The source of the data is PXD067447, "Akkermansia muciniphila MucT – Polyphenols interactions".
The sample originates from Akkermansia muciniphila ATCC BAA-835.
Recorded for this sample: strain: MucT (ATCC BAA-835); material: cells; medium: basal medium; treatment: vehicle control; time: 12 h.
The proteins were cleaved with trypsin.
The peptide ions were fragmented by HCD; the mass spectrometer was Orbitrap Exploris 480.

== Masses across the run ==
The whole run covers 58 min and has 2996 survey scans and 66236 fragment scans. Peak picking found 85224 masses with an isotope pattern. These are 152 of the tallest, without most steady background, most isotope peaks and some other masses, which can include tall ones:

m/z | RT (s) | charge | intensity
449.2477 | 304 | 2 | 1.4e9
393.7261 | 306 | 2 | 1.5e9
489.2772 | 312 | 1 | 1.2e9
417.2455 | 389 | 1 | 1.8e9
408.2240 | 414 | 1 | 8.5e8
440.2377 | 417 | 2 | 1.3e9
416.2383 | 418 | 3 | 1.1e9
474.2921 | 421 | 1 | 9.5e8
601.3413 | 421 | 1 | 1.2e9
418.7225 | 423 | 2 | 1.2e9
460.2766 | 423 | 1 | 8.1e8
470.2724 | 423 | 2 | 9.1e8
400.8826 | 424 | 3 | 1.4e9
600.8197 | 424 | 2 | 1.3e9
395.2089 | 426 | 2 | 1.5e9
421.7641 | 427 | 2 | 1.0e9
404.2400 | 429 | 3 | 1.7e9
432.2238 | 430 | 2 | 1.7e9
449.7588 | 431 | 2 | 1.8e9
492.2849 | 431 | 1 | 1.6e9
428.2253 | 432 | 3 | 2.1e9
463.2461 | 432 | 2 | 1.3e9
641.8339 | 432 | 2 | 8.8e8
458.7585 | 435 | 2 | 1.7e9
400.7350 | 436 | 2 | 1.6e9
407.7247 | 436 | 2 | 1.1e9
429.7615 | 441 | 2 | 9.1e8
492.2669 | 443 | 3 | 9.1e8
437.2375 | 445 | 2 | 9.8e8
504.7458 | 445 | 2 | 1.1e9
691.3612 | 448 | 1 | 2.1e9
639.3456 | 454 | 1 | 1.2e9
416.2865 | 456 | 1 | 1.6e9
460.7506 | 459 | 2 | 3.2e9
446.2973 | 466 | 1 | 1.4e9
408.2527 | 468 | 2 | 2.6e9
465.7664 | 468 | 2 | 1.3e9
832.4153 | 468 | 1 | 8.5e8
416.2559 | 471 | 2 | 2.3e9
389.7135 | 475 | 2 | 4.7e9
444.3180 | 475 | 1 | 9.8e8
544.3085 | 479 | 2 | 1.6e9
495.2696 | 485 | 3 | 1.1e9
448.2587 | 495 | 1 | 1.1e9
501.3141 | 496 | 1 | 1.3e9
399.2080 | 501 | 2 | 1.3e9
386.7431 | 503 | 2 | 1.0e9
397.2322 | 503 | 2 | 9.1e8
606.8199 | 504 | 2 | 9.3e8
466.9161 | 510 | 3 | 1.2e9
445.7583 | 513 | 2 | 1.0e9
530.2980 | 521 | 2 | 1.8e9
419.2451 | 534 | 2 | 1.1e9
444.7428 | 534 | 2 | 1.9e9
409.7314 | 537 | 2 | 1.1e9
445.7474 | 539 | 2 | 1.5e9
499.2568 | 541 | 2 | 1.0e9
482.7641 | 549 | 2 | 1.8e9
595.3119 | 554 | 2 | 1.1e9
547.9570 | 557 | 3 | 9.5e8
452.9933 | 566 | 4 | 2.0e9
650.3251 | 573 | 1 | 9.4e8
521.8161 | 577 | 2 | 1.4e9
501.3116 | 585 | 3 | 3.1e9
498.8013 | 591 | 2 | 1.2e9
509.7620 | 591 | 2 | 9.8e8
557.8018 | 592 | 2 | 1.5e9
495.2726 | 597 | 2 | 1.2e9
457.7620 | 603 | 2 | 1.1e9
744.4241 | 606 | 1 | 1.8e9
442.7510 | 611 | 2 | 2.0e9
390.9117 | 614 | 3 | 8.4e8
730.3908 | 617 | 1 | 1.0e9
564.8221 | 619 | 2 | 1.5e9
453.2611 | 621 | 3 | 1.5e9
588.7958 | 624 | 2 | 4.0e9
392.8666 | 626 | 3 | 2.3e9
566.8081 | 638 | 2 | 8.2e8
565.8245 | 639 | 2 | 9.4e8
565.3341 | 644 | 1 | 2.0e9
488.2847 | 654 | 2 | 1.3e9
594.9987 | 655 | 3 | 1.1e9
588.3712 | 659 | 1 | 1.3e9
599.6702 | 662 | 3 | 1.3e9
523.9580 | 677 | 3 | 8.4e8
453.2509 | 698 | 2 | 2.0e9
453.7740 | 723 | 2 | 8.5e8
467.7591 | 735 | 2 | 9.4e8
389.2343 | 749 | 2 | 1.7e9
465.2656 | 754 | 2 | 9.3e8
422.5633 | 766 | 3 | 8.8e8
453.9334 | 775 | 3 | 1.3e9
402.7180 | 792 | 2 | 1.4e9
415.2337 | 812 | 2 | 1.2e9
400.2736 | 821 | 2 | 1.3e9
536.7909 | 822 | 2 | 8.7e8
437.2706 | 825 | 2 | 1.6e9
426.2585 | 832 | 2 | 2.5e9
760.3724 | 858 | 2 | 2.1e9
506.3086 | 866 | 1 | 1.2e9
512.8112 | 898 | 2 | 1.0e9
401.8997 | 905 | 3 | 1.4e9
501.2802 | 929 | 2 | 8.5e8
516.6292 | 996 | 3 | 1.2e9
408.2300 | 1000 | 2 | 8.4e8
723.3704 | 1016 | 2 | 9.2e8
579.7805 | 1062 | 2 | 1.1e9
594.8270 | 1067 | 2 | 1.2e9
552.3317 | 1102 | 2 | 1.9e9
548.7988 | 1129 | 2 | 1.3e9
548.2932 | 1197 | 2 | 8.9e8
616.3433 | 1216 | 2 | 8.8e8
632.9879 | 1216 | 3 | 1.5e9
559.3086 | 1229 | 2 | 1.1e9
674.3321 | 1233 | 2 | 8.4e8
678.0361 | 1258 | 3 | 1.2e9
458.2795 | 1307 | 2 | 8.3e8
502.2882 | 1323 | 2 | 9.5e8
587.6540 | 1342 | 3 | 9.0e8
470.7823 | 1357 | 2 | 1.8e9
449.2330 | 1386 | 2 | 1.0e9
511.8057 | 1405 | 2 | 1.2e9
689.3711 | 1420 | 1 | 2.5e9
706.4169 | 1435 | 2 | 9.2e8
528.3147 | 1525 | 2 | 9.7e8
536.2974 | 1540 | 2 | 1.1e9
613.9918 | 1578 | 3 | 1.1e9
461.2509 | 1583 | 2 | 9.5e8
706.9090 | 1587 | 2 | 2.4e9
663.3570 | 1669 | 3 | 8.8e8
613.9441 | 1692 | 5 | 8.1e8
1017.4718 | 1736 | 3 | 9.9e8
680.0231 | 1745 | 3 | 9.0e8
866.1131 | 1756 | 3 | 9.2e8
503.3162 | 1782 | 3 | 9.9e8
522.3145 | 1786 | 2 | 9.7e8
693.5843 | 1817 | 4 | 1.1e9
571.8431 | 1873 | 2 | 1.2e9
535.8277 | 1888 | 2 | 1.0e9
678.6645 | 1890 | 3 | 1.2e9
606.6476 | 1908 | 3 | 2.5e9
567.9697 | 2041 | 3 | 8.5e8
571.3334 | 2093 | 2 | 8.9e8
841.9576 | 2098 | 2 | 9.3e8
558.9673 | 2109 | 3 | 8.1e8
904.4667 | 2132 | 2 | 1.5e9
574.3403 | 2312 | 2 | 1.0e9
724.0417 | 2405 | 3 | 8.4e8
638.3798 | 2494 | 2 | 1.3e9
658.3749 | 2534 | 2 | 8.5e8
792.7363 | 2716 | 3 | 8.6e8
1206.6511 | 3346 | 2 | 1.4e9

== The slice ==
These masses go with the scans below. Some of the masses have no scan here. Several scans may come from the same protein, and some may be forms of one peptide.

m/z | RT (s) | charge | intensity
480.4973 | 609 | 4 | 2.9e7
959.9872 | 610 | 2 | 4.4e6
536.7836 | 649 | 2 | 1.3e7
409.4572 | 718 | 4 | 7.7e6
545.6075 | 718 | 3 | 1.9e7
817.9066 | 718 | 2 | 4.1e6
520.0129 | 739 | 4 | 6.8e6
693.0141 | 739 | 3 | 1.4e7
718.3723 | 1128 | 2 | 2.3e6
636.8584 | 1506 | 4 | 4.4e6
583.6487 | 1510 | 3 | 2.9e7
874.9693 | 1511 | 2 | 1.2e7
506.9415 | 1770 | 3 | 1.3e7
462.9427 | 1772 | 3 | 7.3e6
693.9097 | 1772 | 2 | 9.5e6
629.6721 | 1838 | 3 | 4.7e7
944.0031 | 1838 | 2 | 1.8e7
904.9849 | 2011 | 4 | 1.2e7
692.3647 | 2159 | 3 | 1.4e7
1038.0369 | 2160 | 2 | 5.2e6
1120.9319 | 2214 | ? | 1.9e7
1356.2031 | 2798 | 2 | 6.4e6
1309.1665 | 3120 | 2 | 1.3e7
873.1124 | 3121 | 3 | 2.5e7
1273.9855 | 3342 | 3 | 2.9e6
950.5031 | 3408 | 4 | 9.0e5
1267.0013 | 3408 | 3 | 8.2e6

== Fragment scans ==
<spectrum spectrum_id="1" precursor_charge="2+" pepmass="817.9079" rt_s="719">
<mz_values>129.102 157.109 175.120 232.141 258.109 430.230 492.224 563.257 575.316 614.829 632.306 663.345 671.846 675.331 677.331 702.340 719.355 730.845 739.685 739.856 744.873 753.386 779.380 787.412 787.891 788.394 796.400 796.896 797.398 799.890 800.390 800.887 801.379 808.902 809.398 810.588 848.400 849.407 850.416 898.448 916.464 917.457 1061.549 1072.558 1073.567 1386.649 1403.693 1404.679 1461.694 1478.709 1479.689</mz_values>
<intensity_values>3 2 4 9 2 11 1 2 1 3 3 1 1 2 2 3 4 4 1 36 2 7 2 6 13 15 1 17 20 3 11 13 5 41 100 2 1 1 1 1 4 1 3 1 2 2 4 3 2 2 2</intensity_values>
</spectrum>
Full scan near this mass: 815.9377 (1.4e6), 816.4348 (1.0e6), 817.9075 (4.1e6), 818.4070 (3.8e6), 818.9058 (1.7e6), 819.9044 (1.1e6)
ID: EYNRREPVVMEGR, almost certain, 99%
Explained peaks: y1 = 175.120 | y2 = 232.141 | y4 = 492.224 | y7 = 787.412 | y8 = 916.464 | y9 = 1072.558 | y10(2+) = 614.829 | y12(2+) = 753.386 | b4 = 563.257 | b5 = 719.355 | b6 = 848.400 | b11(2+) = 702.340 | b12(2+) = 730.845 | y1-18 = 157.109 | y8-18 = 898.448 | y11-17(2+) = 663.345 | y12-17(2+) = 744.873 | b11-17 = 1386.649 | precursor-18(2+) = 808.902 | precursor-17(2+) = 809.398 | y9 iso1 = 1073.567

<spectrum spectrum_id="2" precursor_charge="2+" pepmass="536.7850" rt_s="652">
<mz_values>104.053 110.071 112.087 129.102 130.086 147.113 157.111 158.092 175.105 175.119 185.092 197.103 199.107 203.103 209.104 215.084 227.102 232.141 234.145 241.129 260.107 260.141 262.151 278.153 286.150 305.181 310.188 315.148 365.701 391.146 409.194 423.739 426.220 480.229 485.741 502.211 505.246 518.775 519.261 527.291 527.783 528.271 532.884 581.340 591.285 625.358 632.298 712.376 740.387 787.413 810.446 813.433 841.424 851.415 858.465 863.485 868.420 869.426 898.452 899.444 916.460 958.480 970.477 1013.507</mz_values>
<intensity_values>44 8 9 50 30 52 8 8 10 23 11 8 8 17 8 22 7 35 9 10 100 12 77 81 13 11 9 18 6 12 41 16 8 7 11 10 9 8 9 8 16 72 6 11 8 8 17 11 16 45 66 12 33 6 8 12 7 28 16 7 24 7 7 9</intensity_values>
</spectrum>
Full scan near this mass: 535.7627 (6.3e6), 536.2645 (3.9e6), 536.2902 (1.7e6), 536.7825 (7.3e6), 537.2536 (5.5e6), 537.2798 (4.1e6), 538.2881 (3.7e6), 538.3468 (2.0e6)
Against scan 1, this peptide measures about 562.25 Da lighter. Recurring here: that scan's y1, y2, y7 and y8. Moved by the same mass: scan 1's b6 to 286.150 (b2 here).
ID: REPVVMEGR, almost certain, 99%
Explained peaks: y1 = 175.119 | y2 = 232.141 | y5 = 591.285 | y7 = 787.413 | y8 = 916.460 | b2 = 286.150 | b5 = 581.340 | b6 = 712.376 | b7 = 841.424 | b8 = 898.452 | y1-17 = 158.092 | a7 = 813.433 | precursor-18(2+) = 527.783 | precursor-17(2+) = 528.271 | imm. M = 104.053 | imm. R-17 = 112.087

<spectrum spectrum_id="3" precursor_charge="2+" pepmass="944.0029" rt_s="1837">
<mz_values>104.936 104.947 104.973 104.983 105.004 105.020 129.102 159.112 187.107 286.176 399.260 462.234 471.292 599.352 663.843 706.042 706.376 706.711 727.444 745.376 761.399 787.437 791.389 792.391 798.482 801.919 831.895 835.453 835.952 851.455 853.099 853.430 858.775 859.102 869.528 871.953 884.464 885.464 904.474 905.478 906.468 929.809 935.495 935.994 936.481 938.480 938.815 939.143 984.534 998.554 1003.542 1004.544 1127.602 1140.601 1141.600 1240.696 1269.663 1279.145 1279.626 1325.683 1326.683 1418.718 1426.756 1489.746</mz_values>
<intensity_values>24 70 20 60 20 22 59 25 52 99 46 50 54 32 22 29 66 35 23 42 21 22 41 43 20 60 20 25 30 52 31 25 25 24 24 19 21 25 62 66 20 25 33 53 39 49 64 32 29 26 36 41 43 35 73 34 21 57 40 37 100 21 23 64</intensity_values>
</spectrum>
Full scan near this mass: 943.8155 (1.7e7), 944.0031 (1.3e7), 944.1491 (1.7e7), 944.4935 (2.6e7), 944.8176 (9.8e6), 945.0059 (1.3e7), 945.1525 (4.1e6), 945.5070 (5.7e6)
ID: SVVLYGQHVLGEELTSR, almost certain, 99%
Explained peaks: y7 = 791.389 | y8 = 904.474 | y9 = 1003.542 | y10 = 1140.601 | y12 = 1325.683 | b2 = 187.107 | b3 = 286.176 | b4 = 399.260 | b8 = 884.464 | a2 = 159.112 | precursor-17(2+) = 935.495 | internal-LYGQ = 462.234 | y8 iso1 = 905.478 | precursor-17(2+) iso1 = 935.994 | y9 iso1 = 1004.544

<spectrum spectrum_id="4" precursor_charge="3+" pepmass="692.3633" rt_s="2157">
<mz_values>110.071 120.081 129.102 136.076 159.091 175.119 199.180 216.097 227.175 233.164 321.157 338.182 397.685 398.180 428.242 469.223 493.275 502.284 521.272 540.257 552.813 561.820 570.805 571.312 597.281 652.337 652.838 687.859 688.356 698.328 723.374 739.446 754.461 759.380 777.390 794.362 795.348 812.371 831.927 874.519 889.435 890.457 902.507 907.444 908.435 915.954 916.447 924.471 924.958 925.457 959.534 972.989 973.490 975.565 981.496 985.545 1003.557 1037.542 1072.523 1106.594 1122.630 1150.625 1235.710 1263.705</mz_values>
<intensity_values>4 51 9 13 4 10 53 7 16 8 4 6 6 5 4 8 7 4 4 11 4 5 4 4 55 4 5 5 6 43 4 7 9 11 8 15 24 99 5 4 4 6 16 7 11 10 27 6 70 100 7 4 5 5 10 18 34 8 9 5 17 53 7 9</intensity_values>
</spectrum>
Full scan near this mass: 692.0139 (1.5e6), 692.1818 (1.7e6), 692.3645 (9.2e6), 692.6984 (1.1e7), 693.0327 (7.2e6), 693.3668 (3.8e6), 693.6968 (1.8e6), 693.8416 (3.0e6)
ID: LIADRLGYTFINTGAMYR, almost certain, 99%
Explained peaks: y1 = 175.119 | y2 = 338.182 | y3 = 469.223 | y4 = 540.257 | y5 = 597.281 | y6 = 698.328 | y7 = 812.371 | y8 = 925.457 | y9 = 1072.523 | y14(2+) = 831.927 | y15(2+) = 889.435 | y16(2+) = 924.958 | y17(2+) = 981.496 | b2 = 227.175 | b7 = 739.446 | b8 = 902.507 | b9 = 1003.557 | b9(2+) = 502.284 | b10 = 1150.625 | b11 = 1263.705 | y2-17 = 321.157 | y7-18 = 794.362 | y7-17 = 795.348 | y7-18(2+) = 397.685 | y7-17(2+) = 398.180 | y8-18 = 907.444 | y8-17 = 908.435 | y16-18(2+) = 915.954 | y16-17(2+) = 916.447 | y17-17(2+) = 972.989 | b9-18 = 985.545 | b9-18(2+) = 493.275 | a2 = 199.180 | a8 = 874.519 | a9 = 975.565 | a10 = 1122.630 | a11 = 1235.710 | internal-NT = 216.097 | imm. F = 120.081 | imm. Y = 136.076 | y17-17(2+) iso1 = 973.490

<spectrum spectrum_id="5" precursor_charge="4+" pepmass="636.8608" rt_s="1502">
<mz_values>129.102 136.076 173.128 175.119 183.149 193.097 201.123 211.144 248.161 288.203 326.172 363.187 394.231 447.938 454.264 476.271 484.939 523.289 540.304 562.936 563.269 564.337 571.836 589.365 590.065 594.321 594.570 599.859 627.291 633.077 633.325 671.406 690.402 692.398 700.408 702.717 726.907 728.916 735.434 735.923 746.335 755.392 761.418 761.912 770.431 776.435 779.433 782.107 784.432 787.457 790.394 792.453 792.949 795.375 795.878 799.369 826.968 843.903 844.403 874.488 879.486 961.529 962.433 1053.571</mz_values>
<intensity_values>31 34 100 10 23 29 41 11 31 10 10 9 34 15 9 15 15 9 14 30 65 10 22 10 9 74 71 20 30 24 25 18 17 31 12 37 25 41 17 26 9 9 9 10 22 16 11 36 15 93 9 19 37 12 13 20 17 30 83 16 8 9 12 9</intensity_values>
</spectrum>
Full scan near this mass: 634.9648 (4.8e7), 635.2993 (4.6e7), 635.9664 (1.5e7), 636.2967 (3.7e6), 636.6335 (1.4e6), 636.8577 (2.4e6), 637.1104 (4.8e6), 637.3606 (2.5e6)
ID: SIPLDKHGRIPLAANSSPTILDTK, highly likely, 90%
Explained peaks: y2 = 248.161 | y3 = 363.187 | y4 = 476.271 | y6 = 690.402 | y7 = 787.457 | y7(2+) = 394.231 | y8 = 874.488 | y9 = 961.529 | y22(3+) = 782.107 | b2 = 201.123 | b14(2+) = 735.434 | b15(2+) = 792.453 | b17(2+) = 879.486 | y1-18 = 129.102 | y7-17 = 770.431 | b16-18(2+) = 826.968 | a2 = 173.128 | internal-PLD = 326.172 | internal-PLDK = 454.264 | internal-PTILD = 540.304

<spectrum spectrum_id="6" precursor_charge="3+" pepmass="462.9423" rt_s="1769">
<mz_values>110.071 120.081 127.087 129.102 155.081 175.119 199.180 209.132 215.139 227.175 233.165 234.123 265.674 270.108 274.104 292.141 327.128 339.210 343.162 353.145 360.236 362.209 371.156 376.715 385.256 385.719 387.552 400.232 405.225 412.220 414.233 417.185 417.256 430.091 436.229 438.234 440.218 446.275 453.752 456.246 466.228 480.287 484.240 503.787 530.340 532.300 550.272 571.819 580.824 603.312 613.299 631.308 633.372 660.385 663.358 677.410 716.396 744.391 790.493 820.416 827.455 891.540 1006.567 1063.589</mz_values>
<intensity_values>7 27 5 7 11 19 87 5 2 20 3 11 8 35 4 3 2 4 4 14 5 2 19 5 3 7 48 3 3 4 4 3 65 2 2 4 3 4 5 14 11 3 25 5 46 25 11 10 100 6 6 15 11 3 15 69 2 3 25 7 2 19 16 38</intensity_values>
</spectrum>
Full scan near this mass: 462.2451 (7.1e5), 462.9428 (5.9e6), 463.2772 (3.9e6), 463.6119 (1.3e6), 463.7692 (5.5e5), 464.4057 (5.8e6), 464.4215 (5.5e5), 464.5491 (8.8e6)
ID: IIPGDTLFLGGKR, almost certain, 99%
Explained peaks: y1 = 175.119 | y3 = 360.236 | y4 = 417.256 | y4(2+) = 209.132 | y5 = 530.340 | y5(2+) = 265.674 | y6 = 677.410 | y6(2+) = 339.210 | y7 = 790.493 | y8 = 891.540 | y8(2+) = 446.275 | y9 = 1006.567 | y9(2+) = 503.787 | y10 = 1063.589 | y10(2+) = 532.300 | y11(2+) = 580.824 | y11(3+) = 387.552 | b2 = 227.175 | y4-17 = 400.232 | y6-17 = 660.385 | y11-18(2+) = 571.819 | a2 = 199.180 | internal-PG-28 = 127.087 | internal-PG = 155.081 | internal-TL = 215.139 | internal-PGD = 270.108 | internal-GDT = 274.104 | internal-TLF = 362.209 | internal-PGDT = 371.156 | internal-PGDTL = 484.240 | internal-PGDTLF = 631.308 | imm. F = 120.081

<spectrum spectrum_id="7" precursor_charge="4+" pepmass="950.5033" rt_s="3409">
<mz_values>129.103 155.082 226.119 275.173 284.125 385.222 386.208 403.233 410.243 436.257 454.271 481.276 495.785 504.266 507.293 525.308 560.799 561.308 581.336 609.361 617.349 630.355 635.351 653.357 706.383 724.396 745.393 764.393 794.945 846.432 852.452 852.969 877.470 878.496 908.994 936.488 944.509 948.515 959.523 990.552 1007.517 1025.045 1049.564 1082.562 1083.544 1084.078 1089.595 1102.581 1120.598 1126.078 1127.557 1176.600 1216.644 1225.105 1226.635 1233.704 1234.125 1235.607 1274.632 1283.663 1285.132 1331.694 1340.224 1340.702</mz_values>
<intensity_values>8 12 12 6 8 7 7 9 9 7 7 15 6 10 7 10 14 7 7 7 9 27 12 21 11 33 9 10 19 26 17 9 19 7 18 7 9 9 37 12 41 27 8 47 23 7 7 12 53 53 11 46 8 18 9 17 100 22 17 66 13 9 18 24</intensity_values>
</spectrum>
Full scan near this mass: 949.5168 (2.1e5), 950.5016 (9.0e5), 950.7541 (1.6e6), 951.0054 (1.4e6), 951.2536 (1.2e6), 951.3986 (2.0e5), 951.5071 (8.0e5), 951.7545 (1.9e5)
ID: ATAPLAQAPDALLVDTSDMTIDQVVRFITDNIQQK, highly likely, 90%
Explained peaks: y2 = 275.173 | y3 = 403.233 | y5 = 630.355 | y6 = 745.393 | y7 = 846.432 | y8 = 959.523 | y13(2+) = 794.945 | y14(2+) = 852.452 | y15(2+) = 908.994 | y17(2+) = 1025.045 | y18(2+) = 1082.562 | y19(2+) = 1126.078 | y20(2+) = 1176.600 | y21(2+) = 1234.125 | y22(2+) = 1283.663 | b5 = 454.271 | b6 = 525.308 | b7 = 653.357 | b8 = 724.396 | b10 = 936.488 | b11 = 1007.517 | b12 = 1120.598 | b13 = 1233.704 | y1-18 = 129.103 | y3-18 = 385.222 | y3-17 = 386.208 | y21-18(2+) = 1225.105 | y22-18(2+) = 1274.632 | y23-17(2+) = 1331.694 | b2-18 = 155.082 | b3-18 = 226.119 | b5-18 = 436.257 | b6-18 = 507.293 | b7-18 = 635.351 | b8-18 = 706.383 | b12-18 = 1102.581 | b13-17 = 1216.644 | internal-APD = 284.125 | internal-PLAQ = 410.243 | internal-PLAQA = 481.276 | internal-PDALLV = 609.361

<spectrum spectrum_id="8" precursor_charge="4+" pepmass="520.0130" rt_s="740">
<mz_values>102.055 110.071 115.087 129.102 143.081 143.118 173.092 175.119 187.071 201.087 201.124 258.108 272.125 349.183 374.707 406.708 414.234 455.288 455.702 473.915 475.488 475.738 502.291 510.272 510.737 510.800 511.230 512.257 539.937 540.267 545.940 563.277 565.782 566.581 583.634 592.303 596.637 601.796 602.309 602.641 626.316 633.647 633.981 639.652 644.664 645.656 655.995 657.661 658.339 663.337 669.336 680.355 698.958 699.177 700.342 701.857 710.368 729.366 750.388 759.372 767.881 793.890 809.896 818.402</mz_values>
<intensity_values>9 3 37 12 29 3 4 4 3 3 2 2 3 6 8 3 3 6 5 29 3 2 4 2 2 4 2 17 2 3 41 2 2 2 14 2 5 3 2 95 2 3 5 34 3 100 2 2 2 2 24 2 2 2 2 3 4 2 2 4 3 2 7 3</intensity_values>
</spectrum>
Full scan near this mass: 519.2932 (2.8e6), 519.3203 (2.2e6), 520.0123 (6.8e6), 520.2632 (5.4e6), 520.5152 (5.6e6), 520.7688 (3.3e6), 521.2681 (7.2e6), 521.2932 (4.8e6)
ID: AAEGLTDSIAERDRKDSSR, almost certain, 99%
Explained peaks: y1 = 175.119 | y3 = 349.183 | y5 = 592.303 | y6(2+) = 374.707 | y8(2+) = 510.272 | y12(2+) = 710.368 | y12(3+) = 473.915 | y13(2+) = 767.881 | y13(3+) = 512.257 | y14(2+) = 818.402 | y14(3+) = 545.940 | y15(3+) = 583.634 | y16(3+) = 602.641 | y17(3+) = 645.656 | y18(3+) = 669.336 | b2 = 143.081 | b3 = 272.125 | y9-18(2+) = 565.782 | y10-17(2+) = 601.796 | y11-17(2+) = 658.339 | y12-17(2+) = 701.857 | y13-17(2+) = 759.372 | y14-17(2+) = 809.896 | a2 = 115.087 | internal-AE-28 = 173.092 | internal-EG = 187.071 | internal-AE = 201.087 | internal-SI = 201.124 | internal-AEG = 258.108 | imm. E = 102.055

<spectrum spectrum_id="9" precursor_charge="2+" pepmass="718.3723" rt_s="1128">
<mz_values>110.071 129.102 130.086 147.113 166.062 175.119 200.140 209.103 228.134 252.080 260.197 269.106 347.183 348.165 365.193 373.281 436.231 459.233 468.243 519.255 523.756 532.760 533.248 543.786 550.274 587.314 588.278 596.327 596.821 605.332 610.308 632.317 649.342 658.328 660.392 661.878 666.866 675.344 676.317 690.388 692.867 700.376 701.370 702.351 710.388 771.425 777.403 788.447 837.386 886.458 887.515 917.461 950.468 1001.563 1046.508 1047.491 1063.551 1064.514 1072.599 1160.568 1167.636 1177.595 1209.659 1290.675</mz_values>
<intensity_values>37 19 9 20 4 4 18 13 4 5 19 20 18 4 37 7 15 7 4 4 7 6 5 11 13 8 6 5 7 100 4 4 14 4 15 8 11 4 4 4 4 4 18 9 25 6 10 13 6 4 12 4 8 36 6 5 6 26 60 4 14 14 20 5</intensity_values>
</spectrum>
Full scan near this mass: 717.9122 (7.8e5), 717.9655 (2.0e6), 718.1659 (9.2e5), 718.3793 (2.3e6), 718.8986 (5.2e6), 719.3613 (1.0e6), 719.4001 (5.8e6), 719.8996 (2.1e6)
ID: MHPAIAIDGPAASGK, highly likely, 90%
Explained peaks: y1 = 147.113 | y7 = 587.314 | y10 = 886.458 | y13 = 1167.636 | b2 = 269.106 | b5 = 550.274 | y1-18 = 129.102 | y1-17 = 130.086 | imm. H = 110.071

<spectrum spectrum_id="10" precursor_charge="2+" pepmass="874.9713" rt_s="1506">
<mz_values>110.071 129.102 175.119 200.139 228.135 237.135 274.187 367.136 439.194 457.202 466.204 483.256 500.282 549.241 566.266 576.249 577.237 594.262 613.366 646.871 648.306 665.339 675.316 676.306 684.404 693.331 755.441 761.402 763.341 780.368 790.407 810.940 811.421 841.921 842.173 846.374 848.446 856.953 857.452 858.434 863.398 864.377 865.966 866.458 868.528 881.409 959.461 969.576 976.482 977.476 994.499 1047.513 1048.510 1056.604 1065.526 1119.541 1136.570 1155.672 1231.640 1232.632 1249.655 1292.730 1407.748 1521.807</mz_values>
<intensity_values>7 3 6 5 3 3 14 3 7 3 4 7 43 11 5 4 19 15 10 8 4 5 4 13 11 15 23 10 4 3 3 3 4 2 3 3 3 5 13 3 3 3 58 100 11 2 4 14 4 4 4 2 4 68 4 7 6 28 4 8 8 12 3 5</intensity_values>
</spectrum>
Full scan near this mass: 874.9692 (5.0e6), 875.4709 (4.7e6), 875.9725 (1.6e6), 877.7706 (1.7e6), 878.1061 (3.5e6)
ID: QVNDHVSTIAAIPEVR, almost certain, 99%
Explained peaks: y1 = 175.119 | y2 = 274.187 | y4 = 500.282 | y5 = 613.366 | y6 = 684.404 | y7 = 755.441 | y8 = 868.528 | y9 = 969.576 | y10 = 1056.604 | y11 = 1155.672 | y12 = 1292.730 | y12(2+) = 646.871 | y13 = 1407.748 | y14 = 1521.807 | y14(2+) = 761.402 | y15(2+) = 810.940 | b2 = 228.135 | b4 = 457.202 | b5 = 594.262 | b6 = 693.331 | b7 = 780.368 | b8 = 881.409 | b9 = 994.499 | b10 = 1065.526 | b11 = 1136.570 | b12 = 1249.655 | y4-17 = 483.256 | b4-18 = 439.194 | b5-18 = 576.249 | b5-17 = 577.237 | b6-18 = 675.316 | b6-17 = 676.306 | b7-17 = 763.341 | b8-18 = 863.398 | b8-17 = 864.377 | b9-18 = 976.482 | b9-17 = 977.476 | b10-18 = 1047.513 | b10-17 = 1048.510 | b11-17 = 1119.541 | b12-18 = 1231.640 | b12-17 = 1232.632 | b13-17(2+) = 665.339 | a2 = 200.139 | a5 = 566.266 | precursor-18(2+) = 865.966 | precursor-17(2+) = 866.458 | internal-HV = 237.135 | internal-NDH = 367.136 | internal-VNDH = 466.204 | imm. H = 110.071

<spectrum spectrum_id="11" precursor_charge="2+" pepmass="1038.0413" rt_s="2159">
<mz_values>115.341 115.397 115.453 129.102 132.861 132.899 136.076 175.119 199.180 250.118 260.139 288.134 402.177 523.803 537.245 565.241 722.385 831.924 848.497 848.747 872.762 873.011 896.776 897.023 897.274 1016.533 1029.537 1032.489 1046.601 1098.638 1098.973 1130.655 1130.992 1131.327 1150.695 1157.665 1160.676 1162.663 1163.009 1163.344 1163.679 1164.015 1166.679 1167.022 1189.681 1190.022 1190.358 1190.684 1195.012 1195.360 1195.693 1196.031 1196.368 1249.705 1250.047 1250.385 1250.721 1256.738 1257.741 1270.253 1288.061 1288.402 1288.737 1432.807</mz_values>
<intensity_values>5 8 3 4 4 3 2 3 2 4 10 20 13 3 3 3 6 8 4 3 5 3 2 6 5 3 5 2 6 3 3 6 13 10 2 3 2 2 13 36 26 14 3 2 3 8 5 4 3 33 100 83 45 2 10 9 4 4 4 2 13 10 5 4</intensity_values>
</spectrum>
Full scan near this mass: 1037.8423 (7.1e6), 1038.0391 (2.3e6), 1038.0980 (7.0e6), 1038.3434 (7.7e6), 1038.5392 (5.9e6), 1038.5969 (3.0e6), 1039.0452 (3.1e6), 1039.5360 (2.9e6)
ID: LIADRLGYTFINTGAMYR, about even, 60%
Explained peaks: y1 = 175.119 | y14(2+) = 831.924 | a2 = 199.180 | precursor-17(2+) = 1029.537 | imm. Y = 136.076
Probable co-eluting peptide: TWNYPPPPVIIRPQPPPPRPVPPSPIPLPVKPSLYRS/4 at m/z 1037.59, with b2 = 288.134 | b3 = 402.177 | b4 = 565.241 | y6 = 722.385 | y9 = 1046.601 | y11 = 1256.738

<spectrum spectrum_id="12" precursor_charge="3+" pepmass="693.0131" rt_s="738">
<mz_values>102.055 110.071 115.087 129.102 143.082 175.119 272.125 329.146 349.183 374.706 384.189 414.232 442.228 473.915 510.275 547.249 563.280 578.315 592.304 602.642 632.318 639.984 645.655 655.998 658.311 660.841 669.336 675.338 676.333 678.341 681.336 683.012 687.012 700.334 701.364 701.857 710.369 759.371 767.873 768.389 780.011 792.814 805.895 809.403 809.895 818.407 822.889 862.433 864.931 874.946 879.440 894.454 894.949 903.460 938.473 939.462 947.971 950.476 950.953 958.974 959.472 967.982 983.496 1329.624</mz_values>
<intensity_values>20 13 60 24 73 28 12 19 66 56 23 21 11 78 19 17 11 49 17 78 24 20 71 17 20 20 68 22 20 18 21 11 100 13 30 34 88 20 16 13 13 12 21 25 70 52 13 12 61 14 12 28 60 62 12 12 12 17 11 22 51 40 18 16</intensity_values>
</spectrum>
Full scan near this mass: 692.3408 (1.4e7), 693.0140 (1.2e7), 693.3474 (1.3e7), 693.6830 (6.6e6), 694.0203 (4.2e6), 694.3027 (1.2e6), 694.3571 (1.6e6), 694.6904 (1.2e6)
The same neutral mass as scan 8, in a different charge state and at about the same time. Recurring here: scan 8's y5, y6(2+), y8(2+), y12(2+), y14(2+), y16(3+), y17(3+) and y18(3+).
ID: AAEGLTDSIAERDRKDSSR, almost certain, 99%
Explained peaks: y1 = 175.119 | y3 = 349.183 | y5 = 592.304 | y6(2+) = 374.706 | y8(2+) = 510.275 | y12(2+) = 710.369 | y14(2+) = 818.407 | y15(2+) = 874.946 | y16(2+) = 903.460 | y16(3+) = 602.642 | y17(2+) = 967.982 | y17(3+) = 645.655 | y18(3+) = 669.336 | b2 = 143.082 | b3 = 272.125 | b4 = 329.146 | b5 = 442.228 | b7 = 658.311 | b13 = 1329.624 | b16(2+) = 864.931 | y12-18(2+) = 701.364 | y12-17(2+) = 701.857 | y13-17(2+) = 759.371 | y14-18(2+) = 809.403 | y14-17(2+) = 809.895 | y16-18(2+) = 894.454 | y16-17(2+) = 894.949 | y17-18(2+) = 958.974 | y17-17(2+) = 959.472 | a2 = 115.087 | a5 = 414.232 | precursor-18(3+) = 687.012 | imm. E = 102.055

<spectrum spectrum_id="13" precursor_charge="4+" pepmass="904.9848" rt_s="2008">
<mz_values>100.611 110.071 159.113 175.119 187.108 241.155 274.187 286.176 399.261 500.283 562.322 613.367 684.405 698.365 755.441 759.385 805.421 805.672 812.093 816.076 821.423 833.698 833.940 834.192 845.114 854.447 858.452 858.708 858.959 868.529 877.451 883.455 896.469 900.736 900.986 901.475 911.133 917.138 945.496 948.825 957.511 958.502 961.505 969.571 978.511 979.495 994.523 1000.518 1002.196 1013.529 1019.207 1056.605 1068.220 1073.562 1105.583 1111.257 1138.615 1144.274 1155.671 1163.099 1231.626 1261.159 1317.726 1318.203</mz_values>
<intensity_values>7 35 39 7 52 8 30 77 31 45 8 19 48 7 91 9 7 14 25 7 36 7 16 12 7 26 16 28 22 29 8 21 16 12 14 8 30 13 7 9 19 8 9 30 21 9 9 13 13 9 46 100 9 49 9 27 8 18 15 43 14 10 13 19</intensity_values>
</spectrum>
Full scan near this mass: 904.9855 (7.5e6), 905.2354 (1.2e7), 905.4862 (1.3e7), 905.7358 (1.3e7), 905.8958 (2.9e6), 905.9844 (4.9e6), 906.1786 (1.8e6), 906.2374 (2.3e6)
Against scan 3, this peptide measures about 1729.92 Da heavier. Recurring here: scan 3's b2, b3 and b4.
ID: SVVLYGQHVLGEELTSRQVNDHVSTIAAIPEVR, almost certain, 99%
Explained peaks: y1 = 175.119 | y2 = 274.187 | y4 = 500.283 | y5 = 613.367 | y6 = 684.405 | y7 = 755.441 | y8 = 868.529 | y9 = 969.571 | y10 = 1056.605 | y11 = 1155.671 | y23(2+) = 1261.159 | y26(3+) = 957.511 | y28(3+) = 1019.207 | y29(3+) = 1073.562 | y30(3+) = 1111.257 | y31(3+) = 1144.274 | b2 = 187.108 | b3 = 286.176 | b4 = 399.261 | b5 = 562.322 | b20(2+) = 1105.583 | b21(2+) = 1163.099 | b22(2+) = 1231.626 | b22(3+) = 821.423 | b23(3+) = 854.447 | b24(3+) = 883.455 | b25(3+) = 917.138 | b27(3+) = 978.511 | b28(3+) = 1002.196 | a2 = 159.113 | precursor-17(4+) = 900.736 | imm. H = 110.071 | precursor-17(4+) iso1 = 900.986

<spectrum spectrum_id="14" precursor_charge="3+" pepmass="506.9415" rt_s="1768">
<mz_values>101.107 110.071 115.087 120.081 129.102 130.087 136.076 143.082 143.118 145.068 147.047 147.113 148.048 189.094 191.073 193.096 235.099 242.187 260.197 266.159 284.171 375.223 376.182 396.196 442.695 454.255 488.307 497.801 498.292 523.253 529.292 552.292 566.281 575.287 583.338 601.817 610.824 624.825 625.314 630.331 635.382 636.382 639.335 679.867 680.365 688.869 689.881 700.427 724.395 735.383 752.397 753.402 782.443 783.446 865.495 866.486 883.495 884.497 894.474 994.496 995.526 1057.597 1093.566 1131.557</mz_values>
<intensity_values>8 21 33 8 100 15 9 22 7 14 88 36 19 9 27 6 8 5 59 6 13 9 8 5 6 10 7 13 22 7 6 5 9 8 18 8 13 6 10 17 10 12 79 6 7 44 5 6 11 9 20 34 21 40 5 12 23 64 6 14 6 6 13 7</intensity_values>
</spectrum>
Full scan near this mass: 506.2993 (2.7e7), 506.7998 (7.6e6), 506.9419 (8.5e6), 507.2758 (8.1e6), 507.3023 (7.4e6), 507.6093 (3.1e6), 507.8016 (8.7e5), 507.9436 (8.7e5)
ID: AAVGYELDRFLHK, almost certain, 99%
Explained peaks: y1 = 147.113 | y2 = 284.171 | y5 = 700.427 | y8(2+) = 529.292 | y9(2+) = 610.824 | y10(2+) = 639.335 | y11(2+) = 688.869 | b2 = 143.082 | y1-18 = 129.102 | y1-17 = 130.087 | y2-18 = 266.159 | y9-18(2+) = 601.817 | y10-18(2+) = 630.331 | y11-18(2+) = 679.867 | a2 = 115.087 | imm. K = 101.107 | imm. H = 110.071 | imm. F = 120.081 | imm. Y = 136.076 | y11-18(2+) iso1 = 680.365
Probable co-eluting peptide: KTFFLDLK/2 at m/z 506.30, with y2 = 260.197 | y3 = 375.223 | y4 = 488.307 | b6 = 752.397 | y6 = 782.443 | y7 = 883.495

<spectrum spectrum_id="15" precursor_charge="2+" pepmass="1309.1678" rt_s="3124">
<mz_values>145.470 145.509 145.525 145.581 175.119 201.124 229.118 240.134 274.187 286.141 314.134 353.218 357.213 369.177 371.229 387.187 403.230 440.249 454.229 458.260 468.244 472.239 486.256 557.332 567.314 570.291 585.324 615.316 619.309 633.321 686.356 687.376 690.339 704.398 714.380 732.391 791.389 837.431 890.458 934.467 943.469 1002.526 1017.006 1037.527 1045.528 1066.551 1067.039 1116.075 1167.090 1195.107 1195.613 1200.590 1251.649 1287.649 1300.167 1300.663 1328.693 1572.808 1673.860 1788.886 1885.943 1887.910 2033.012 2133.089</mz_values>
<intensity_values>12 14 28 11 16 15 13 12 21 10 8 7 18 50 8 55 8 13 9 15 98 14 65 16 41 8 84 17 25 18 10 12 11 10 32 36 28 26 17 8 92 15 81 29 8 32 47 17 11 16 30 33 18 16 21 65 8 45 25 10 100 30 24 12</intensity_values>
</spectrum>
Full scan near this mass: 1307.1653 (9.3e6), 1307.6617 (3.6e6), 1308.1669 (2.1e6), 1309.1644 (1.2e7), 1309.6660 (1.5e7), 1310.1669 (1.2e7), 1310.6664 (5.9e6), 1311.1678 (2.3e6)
ID: DIGTVVFPDTPFKYFVTASEEVR, almost certain, 99%
Explained peaks: y1 = 175.119 | y2 = 274.187 | y3 = 403.230 | y5 = 619.309 | y6 = 690.339 | y7 = 791.389 | y8 = 890.458 | y9 = 1037.527 | y10 = 1200.590 | y11 = 1328.693 | y13 = 1572.808 | y14 = 1673.860 | y14(2+) = 837.431 | y15 = 1788.886 | y16 = 1885.943 | y16(2+) = 943.469 | y17 = 2033.012 | y17(2+) = 1017.006 | y19(2+) = 1116.075 | y21(2+) = 1195.107 | y22(2+) = 1251.649 | b2 = 229.118 | b3 = 286.141 | b4 = 387.187 | b5 = 486.256 | b6 = 585.324 | b7 = 732.391 | b10 = 1045.528 | y16-18(2+) = 934.467 | b4-18 = 369.177 | b5-18 = 468.244 | b6-18 = 567.314 | b7-18 = 714.380 | a2 = 201.124 | a5 = 458.260 | a6 = 557.332 | a7 = 704.398 | precursor-18(2+) = 1300.167 | internal-PDT = 314.134 | internal-GTVV = 357.213 | internal-IGTV = 371.229 | internal-PDTPFK = 686.356 | y21(2+) iso1 = 1195.613 | precursor-18(2+) iso1 = 1300.663

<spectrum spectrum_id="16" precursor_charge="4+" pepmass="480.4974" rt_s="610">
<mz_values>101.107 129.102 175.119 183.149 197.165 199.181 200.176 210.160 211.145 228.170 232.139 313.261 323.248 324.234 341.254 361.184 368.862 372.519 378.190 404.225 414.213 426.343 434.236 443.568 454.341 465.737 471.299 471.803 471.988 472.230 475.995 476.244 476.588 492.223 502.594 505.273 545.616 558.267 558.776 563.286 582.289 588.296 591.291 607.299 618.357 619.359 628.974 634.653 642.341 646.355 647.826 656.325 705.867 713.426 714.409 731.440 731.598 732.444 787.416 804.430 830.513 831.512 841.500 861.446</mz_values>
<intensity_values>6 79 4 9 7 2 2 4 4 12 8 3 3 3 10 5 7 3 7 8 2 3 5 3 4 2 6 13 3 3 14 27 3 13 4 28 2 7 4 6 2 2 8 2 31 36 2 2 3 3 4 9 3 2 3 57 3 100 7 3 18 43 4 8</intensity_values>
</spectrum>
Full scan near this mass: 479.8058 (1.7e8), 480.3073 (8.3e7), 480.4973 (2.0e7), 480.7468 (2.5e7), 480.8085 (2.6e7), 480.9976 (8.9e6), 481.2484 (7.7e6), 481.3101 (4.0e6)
Relative to scan 1, this peptide measures about 284.16 Da heavier. Shared peaks include scan 1's y1, y2, y4 and y7.
ID: QREYNRREPVVMEGR, almost certain, 99%
Explained peaks: y1 = 175.119 | y2 = 232.139 | y3 = 361.184 | y4 = 492.223 | y5 = 591.291 | y7 = 787.416 | y12(3+) = 502.594 | y13(3+) = 545.616 | b3 = 414.213 | b8(3+) = 378.190 | b10(3+) = 443.568 | b11(3+) = 476.588 | b13(3+) = 563.286 | b14(3+) = 582.289 | b8-17(2+) = 558.267 | b10-17(2+) = 656.325 | b11-17(2+) = 705.867 | precursor-18(4+) = 475.995 | precursor-17(4+) = 476.244
Probable co-eluting peptide: KVIITTAGR/2 at m/z 479.81, with b2 = 228.170 | b3 = 341.254 | y4 = 404.225 | b4 = 454.341 | y5 = 505.273 | y6 = 618.357 | y7 = 731.440 | y8 = 830.513

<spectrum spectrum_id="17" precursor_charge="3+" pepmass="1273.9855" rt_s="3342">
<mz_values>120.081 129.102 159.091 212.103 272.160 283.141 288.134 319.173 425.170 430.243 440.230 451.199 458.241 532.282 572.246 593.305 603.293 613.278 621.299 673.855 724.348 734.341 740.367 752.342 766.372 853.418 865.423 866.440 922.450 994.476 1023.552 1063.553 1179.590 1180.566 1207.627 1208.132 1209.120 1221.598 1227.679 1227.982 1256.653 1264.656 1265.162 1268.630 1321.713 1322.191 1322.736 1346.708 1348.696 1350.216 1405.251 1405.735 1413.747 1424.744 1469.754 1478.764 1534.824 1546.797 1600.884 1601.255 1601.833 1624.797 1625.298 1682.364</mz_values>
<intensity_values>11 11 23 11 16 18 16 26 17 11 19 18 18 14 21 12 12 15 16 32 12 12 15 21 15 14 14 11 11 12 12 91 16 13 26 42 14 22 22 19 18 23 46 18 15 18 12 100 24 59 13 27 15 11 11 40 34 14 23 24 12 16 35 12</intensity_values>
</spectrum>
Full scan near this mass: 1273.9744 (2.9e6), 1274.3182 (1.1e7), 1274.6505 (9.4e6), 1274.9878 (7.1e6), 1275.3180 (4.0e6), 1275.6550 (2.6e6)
ID: AVTWYMLEQGINPADTAAVLESLPSVPLSFGKDGSR, highly likely, 90%
Explained peaks: y3 = 319.173 | y7 = 766.372 | y8 = 853.418 | y10 = 1063.553 | y10(2+) = 532.282 | y13 = 1346.708 | y13(2+) = 673.855 | y15 = 1546.797 | y24(2+) = 1207.627 | y25(2+) = 1264.656 | y28(2+) = 1413.747 | y30(2+) = 1534.824 | b3 = 272.160 | b4 = 458.241 | b5 = 621.299 | b6 = 752.342 | b7 = 865.423 | b8 = 994.476 | y29-17(2+) = 1469.754 | b4-18 = 440.230 | b5-18 = 603.293 | b6-18 = 734.341 | a4 = 430.243 | a5 = 593.305 | a6 = 724.348 | internal-NP = 212.103 | internal-NPA = 283.141 | internal-TW = 288.134 | internal-TWY = 451.199 | imm. F = 120.081 | imm. W = 159.091 | y24(2+) iso1 = 1208.132 | y25(2+) iso1 = 1265.162

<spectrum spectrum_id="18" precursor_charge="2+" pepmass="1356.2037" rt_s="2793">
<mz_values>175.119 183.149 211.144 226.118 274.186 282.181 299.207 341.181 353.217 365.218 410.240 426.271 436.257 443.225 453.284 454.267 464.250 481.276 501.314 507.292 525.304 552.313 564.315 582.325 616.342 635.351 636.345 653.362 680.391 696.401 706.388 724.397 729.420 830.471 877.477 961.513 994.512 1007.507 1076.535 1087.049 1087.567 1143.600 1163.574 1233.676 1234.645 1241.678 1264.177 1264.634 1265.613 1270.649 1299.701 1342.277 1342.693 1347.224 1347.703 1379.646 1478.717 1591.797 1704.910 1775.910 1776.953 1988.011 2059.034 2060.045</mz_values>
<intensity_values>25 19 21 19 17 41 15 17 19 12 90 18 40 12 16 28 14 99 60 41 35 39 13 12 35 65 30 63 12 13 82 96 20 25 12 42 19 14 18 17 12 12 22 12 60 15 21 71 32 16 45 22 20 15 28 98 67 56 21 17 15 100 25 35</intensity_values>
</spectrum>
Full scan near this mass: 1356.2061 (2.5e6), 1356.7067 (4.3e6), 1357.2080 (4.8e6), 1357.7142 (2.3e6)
Relative to scan 7, the neutral mass is about 1087.59 Da lighter. The peaks in common include that scan's b5, b6, b7, b8 and b11.
ID: ATAPLAQAPDALLVDTSDMTIDQVVR, almost certain, 99%
Explained peaks: y1 = 175.119 | y2 = 274.186 | y4 = 501.314 | y5 = 616.342 | y6 = 729.420 | y7 = 830.471 | y8 = 961.513 | y9 = 1076.535 | y10 = 1163.574 | y11 = 1264.634 | y12 = 1379.646 | y13 = 1478.717 | y14 = 1591.797 | y16 = 1775.910 | y18 = 1988.011 | y18(2+) = 994.512 | y19 = 2059.034 | y23(2+) = 1234.645 | b4 = 341.181 | b5 = 454.267 | b6 = 525.304 | b7 = 653.362 | b8 = 724.397 | b11 = 1007.507 | b13 = 1233.676 | b3-18 = 226.118 | b5-18 = 436.257 | b6-18 = 507.292 | b7-18 = 635.351 | b7-17 = 636.345 | b8-18 = 706.388 | a5 = 426.271 | a8 = 696.401 | precursor-17(2+) = 1347.703 | internal-PL-28 = 183.149 | internal-PL = 211.144 | internal-APL = 282.181 | internal-APLA = 353.217 | internal-PLAQ = 410.240 | internal-PLAQA = 481.276 | y19 iso1 = 2060.045

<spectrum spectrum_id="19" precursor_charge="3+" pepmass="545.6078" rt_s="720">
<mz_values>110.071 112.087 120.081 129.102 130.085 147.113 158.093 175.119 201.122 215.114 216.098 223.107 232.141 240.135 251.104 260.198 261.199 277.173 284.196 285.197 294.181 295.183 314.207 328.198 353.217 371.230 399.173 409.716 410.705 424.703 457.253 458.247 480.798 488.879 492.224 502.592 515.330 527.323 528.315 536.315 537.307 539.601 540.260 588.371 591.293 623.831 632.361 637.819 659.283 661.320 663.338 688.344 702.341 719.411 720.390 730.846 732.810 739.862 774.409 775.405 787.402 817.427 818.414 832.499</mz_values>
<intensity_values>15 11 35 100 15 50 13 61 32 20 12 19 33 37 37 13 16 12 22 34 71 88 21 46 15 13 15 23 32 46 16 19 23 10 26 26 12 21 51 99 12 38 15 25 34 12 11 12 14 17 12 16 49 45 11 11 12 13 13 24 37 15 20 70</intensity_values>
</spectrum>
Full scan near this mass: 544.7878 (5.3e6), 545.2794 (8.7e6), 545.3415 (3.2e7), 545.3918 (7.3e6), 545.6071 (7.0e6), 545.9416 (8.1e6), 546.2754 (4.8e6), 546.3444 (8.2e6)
Same neutral mass as scan 1, in a different charge state and at about the same time. Shared peaks include scan 1's b11(2+), b12(2+), y1, y2 and y4.
ID: EYNRREPVVMEGR, almost certain, 99%
Explained peaks: y1 = 175.119 | y2 = 232.141 | y4 = 492.224 | y5 = 591.293 | y12(3+) = 502.592 | b6(2+) = 424.703 | b10(2+) = 637.819 | b11(2+) = 702.341 | b12(2+) = 730.846 | y1-17 = 158.093 | y2-17 = 215.114 | y11-17(2+) = 663.338 | precursor-18(3+) = 539.601 | imm. R-17 = 112.087

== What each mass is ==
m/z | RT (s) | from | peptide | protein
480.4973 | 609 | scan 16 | QREYNRREPVVMEGR | cmk
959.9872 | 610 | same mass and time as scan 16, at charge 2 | QREYNRREPVVMEGR | cmk
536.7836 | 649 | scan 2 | REPVVMEGR | cmk
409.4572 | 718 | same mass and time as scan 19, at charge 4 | EYNRREPVVMEGR | cmk
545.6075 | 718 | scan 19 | EYNRREPVVMEGR | cmk
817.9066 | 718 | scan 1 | EYNRREPVVMEGR | cmk
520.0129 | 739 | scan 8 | AAEGLTDSIAERDRKDSSR | cmk
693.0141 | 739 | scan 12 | AAEGLTDSIAERDRKDSSR | cmk
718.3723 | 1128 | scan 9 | MHPAIAIDGPAASGK | cmk
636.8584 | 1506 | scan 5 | SIPLDKHGRIPLAANSSPTILDTK | CHASE2 domain-containing protein (B2UM72)
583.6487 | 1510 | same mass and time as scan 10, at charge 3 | QVNDHVSTIAAIPEVR | cmk
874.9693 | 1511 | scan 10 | QVNDHVSTIAAIPEVR | cmk
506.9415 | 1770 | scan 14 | AAVGYELDRFLHK | CHASE2 domain-containing protein (B2UM72)
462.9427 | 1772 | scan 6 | IIPGDTLFLGGKR | CHASE2 domain-containing protein (B2UM72)
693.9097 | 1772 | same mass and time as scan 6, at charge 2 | IIPGDTLFLGGKR | CHASE2 domain-containing protein (B2UM72)
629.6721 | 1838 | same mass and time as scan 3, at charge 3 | SVVLYGQHVLGEELTSR | cmk
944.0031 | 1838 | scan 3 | SVVLYGQHVLGEELTSR | cmk
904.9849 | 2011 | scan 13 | SVVLYGQHVLGEELTSRQVNDHVSTIAAIPEVR | cmk
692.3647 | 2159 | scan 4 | LIADRLGYTFINTGAMYR | cmk
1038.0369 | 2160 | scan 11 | LIADRLGYTFINTGAMYR (uncertain) | cmk, if the peptide is right
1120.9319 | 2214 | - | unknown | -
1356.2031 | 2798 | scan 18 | ATAPLAQAPDALLVDTSDMTIDQVVR | cmk
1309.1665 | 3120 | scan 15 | DIGTVVFPDTPFKYFVTASEEVR | cmk
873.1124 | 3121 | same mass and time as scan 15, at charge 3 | DIGTVVFPDTPFKYFVTASEEVR | cmk
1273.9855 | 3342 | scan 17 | AVTWYMLEQGINPADTAAVLESLPSVPLSFGKDGSR | cmk
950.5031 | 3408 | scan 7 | ATAPLAQAPDALLVDTSDMTIDQVVRFITDNIQQK | cmk
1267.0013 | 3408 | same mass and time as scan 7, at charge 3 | ATAPLAQAPDALLVDTSDMTIDQVVRFITDNIQQK | cmk

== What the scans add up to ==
- Scans 1, 2, 3, 4, 7, 8, 9, 10, 12, 13, 15, 16, 17, 18 and 19: 13 peptides of Cytidylate kinase (cmk, B2UPF4). These scans cover residues 1-15, 21-107, 114-151 and 156-209 of its 213 residues. Scan 11 may belong here too.
- Scans 5, 6 and 14: 3 peptides of CHASE2 domain-containing protein (Amuc_1698, B2UM72). These scans cover residues 135-147 and 255-291 of its 489 residues.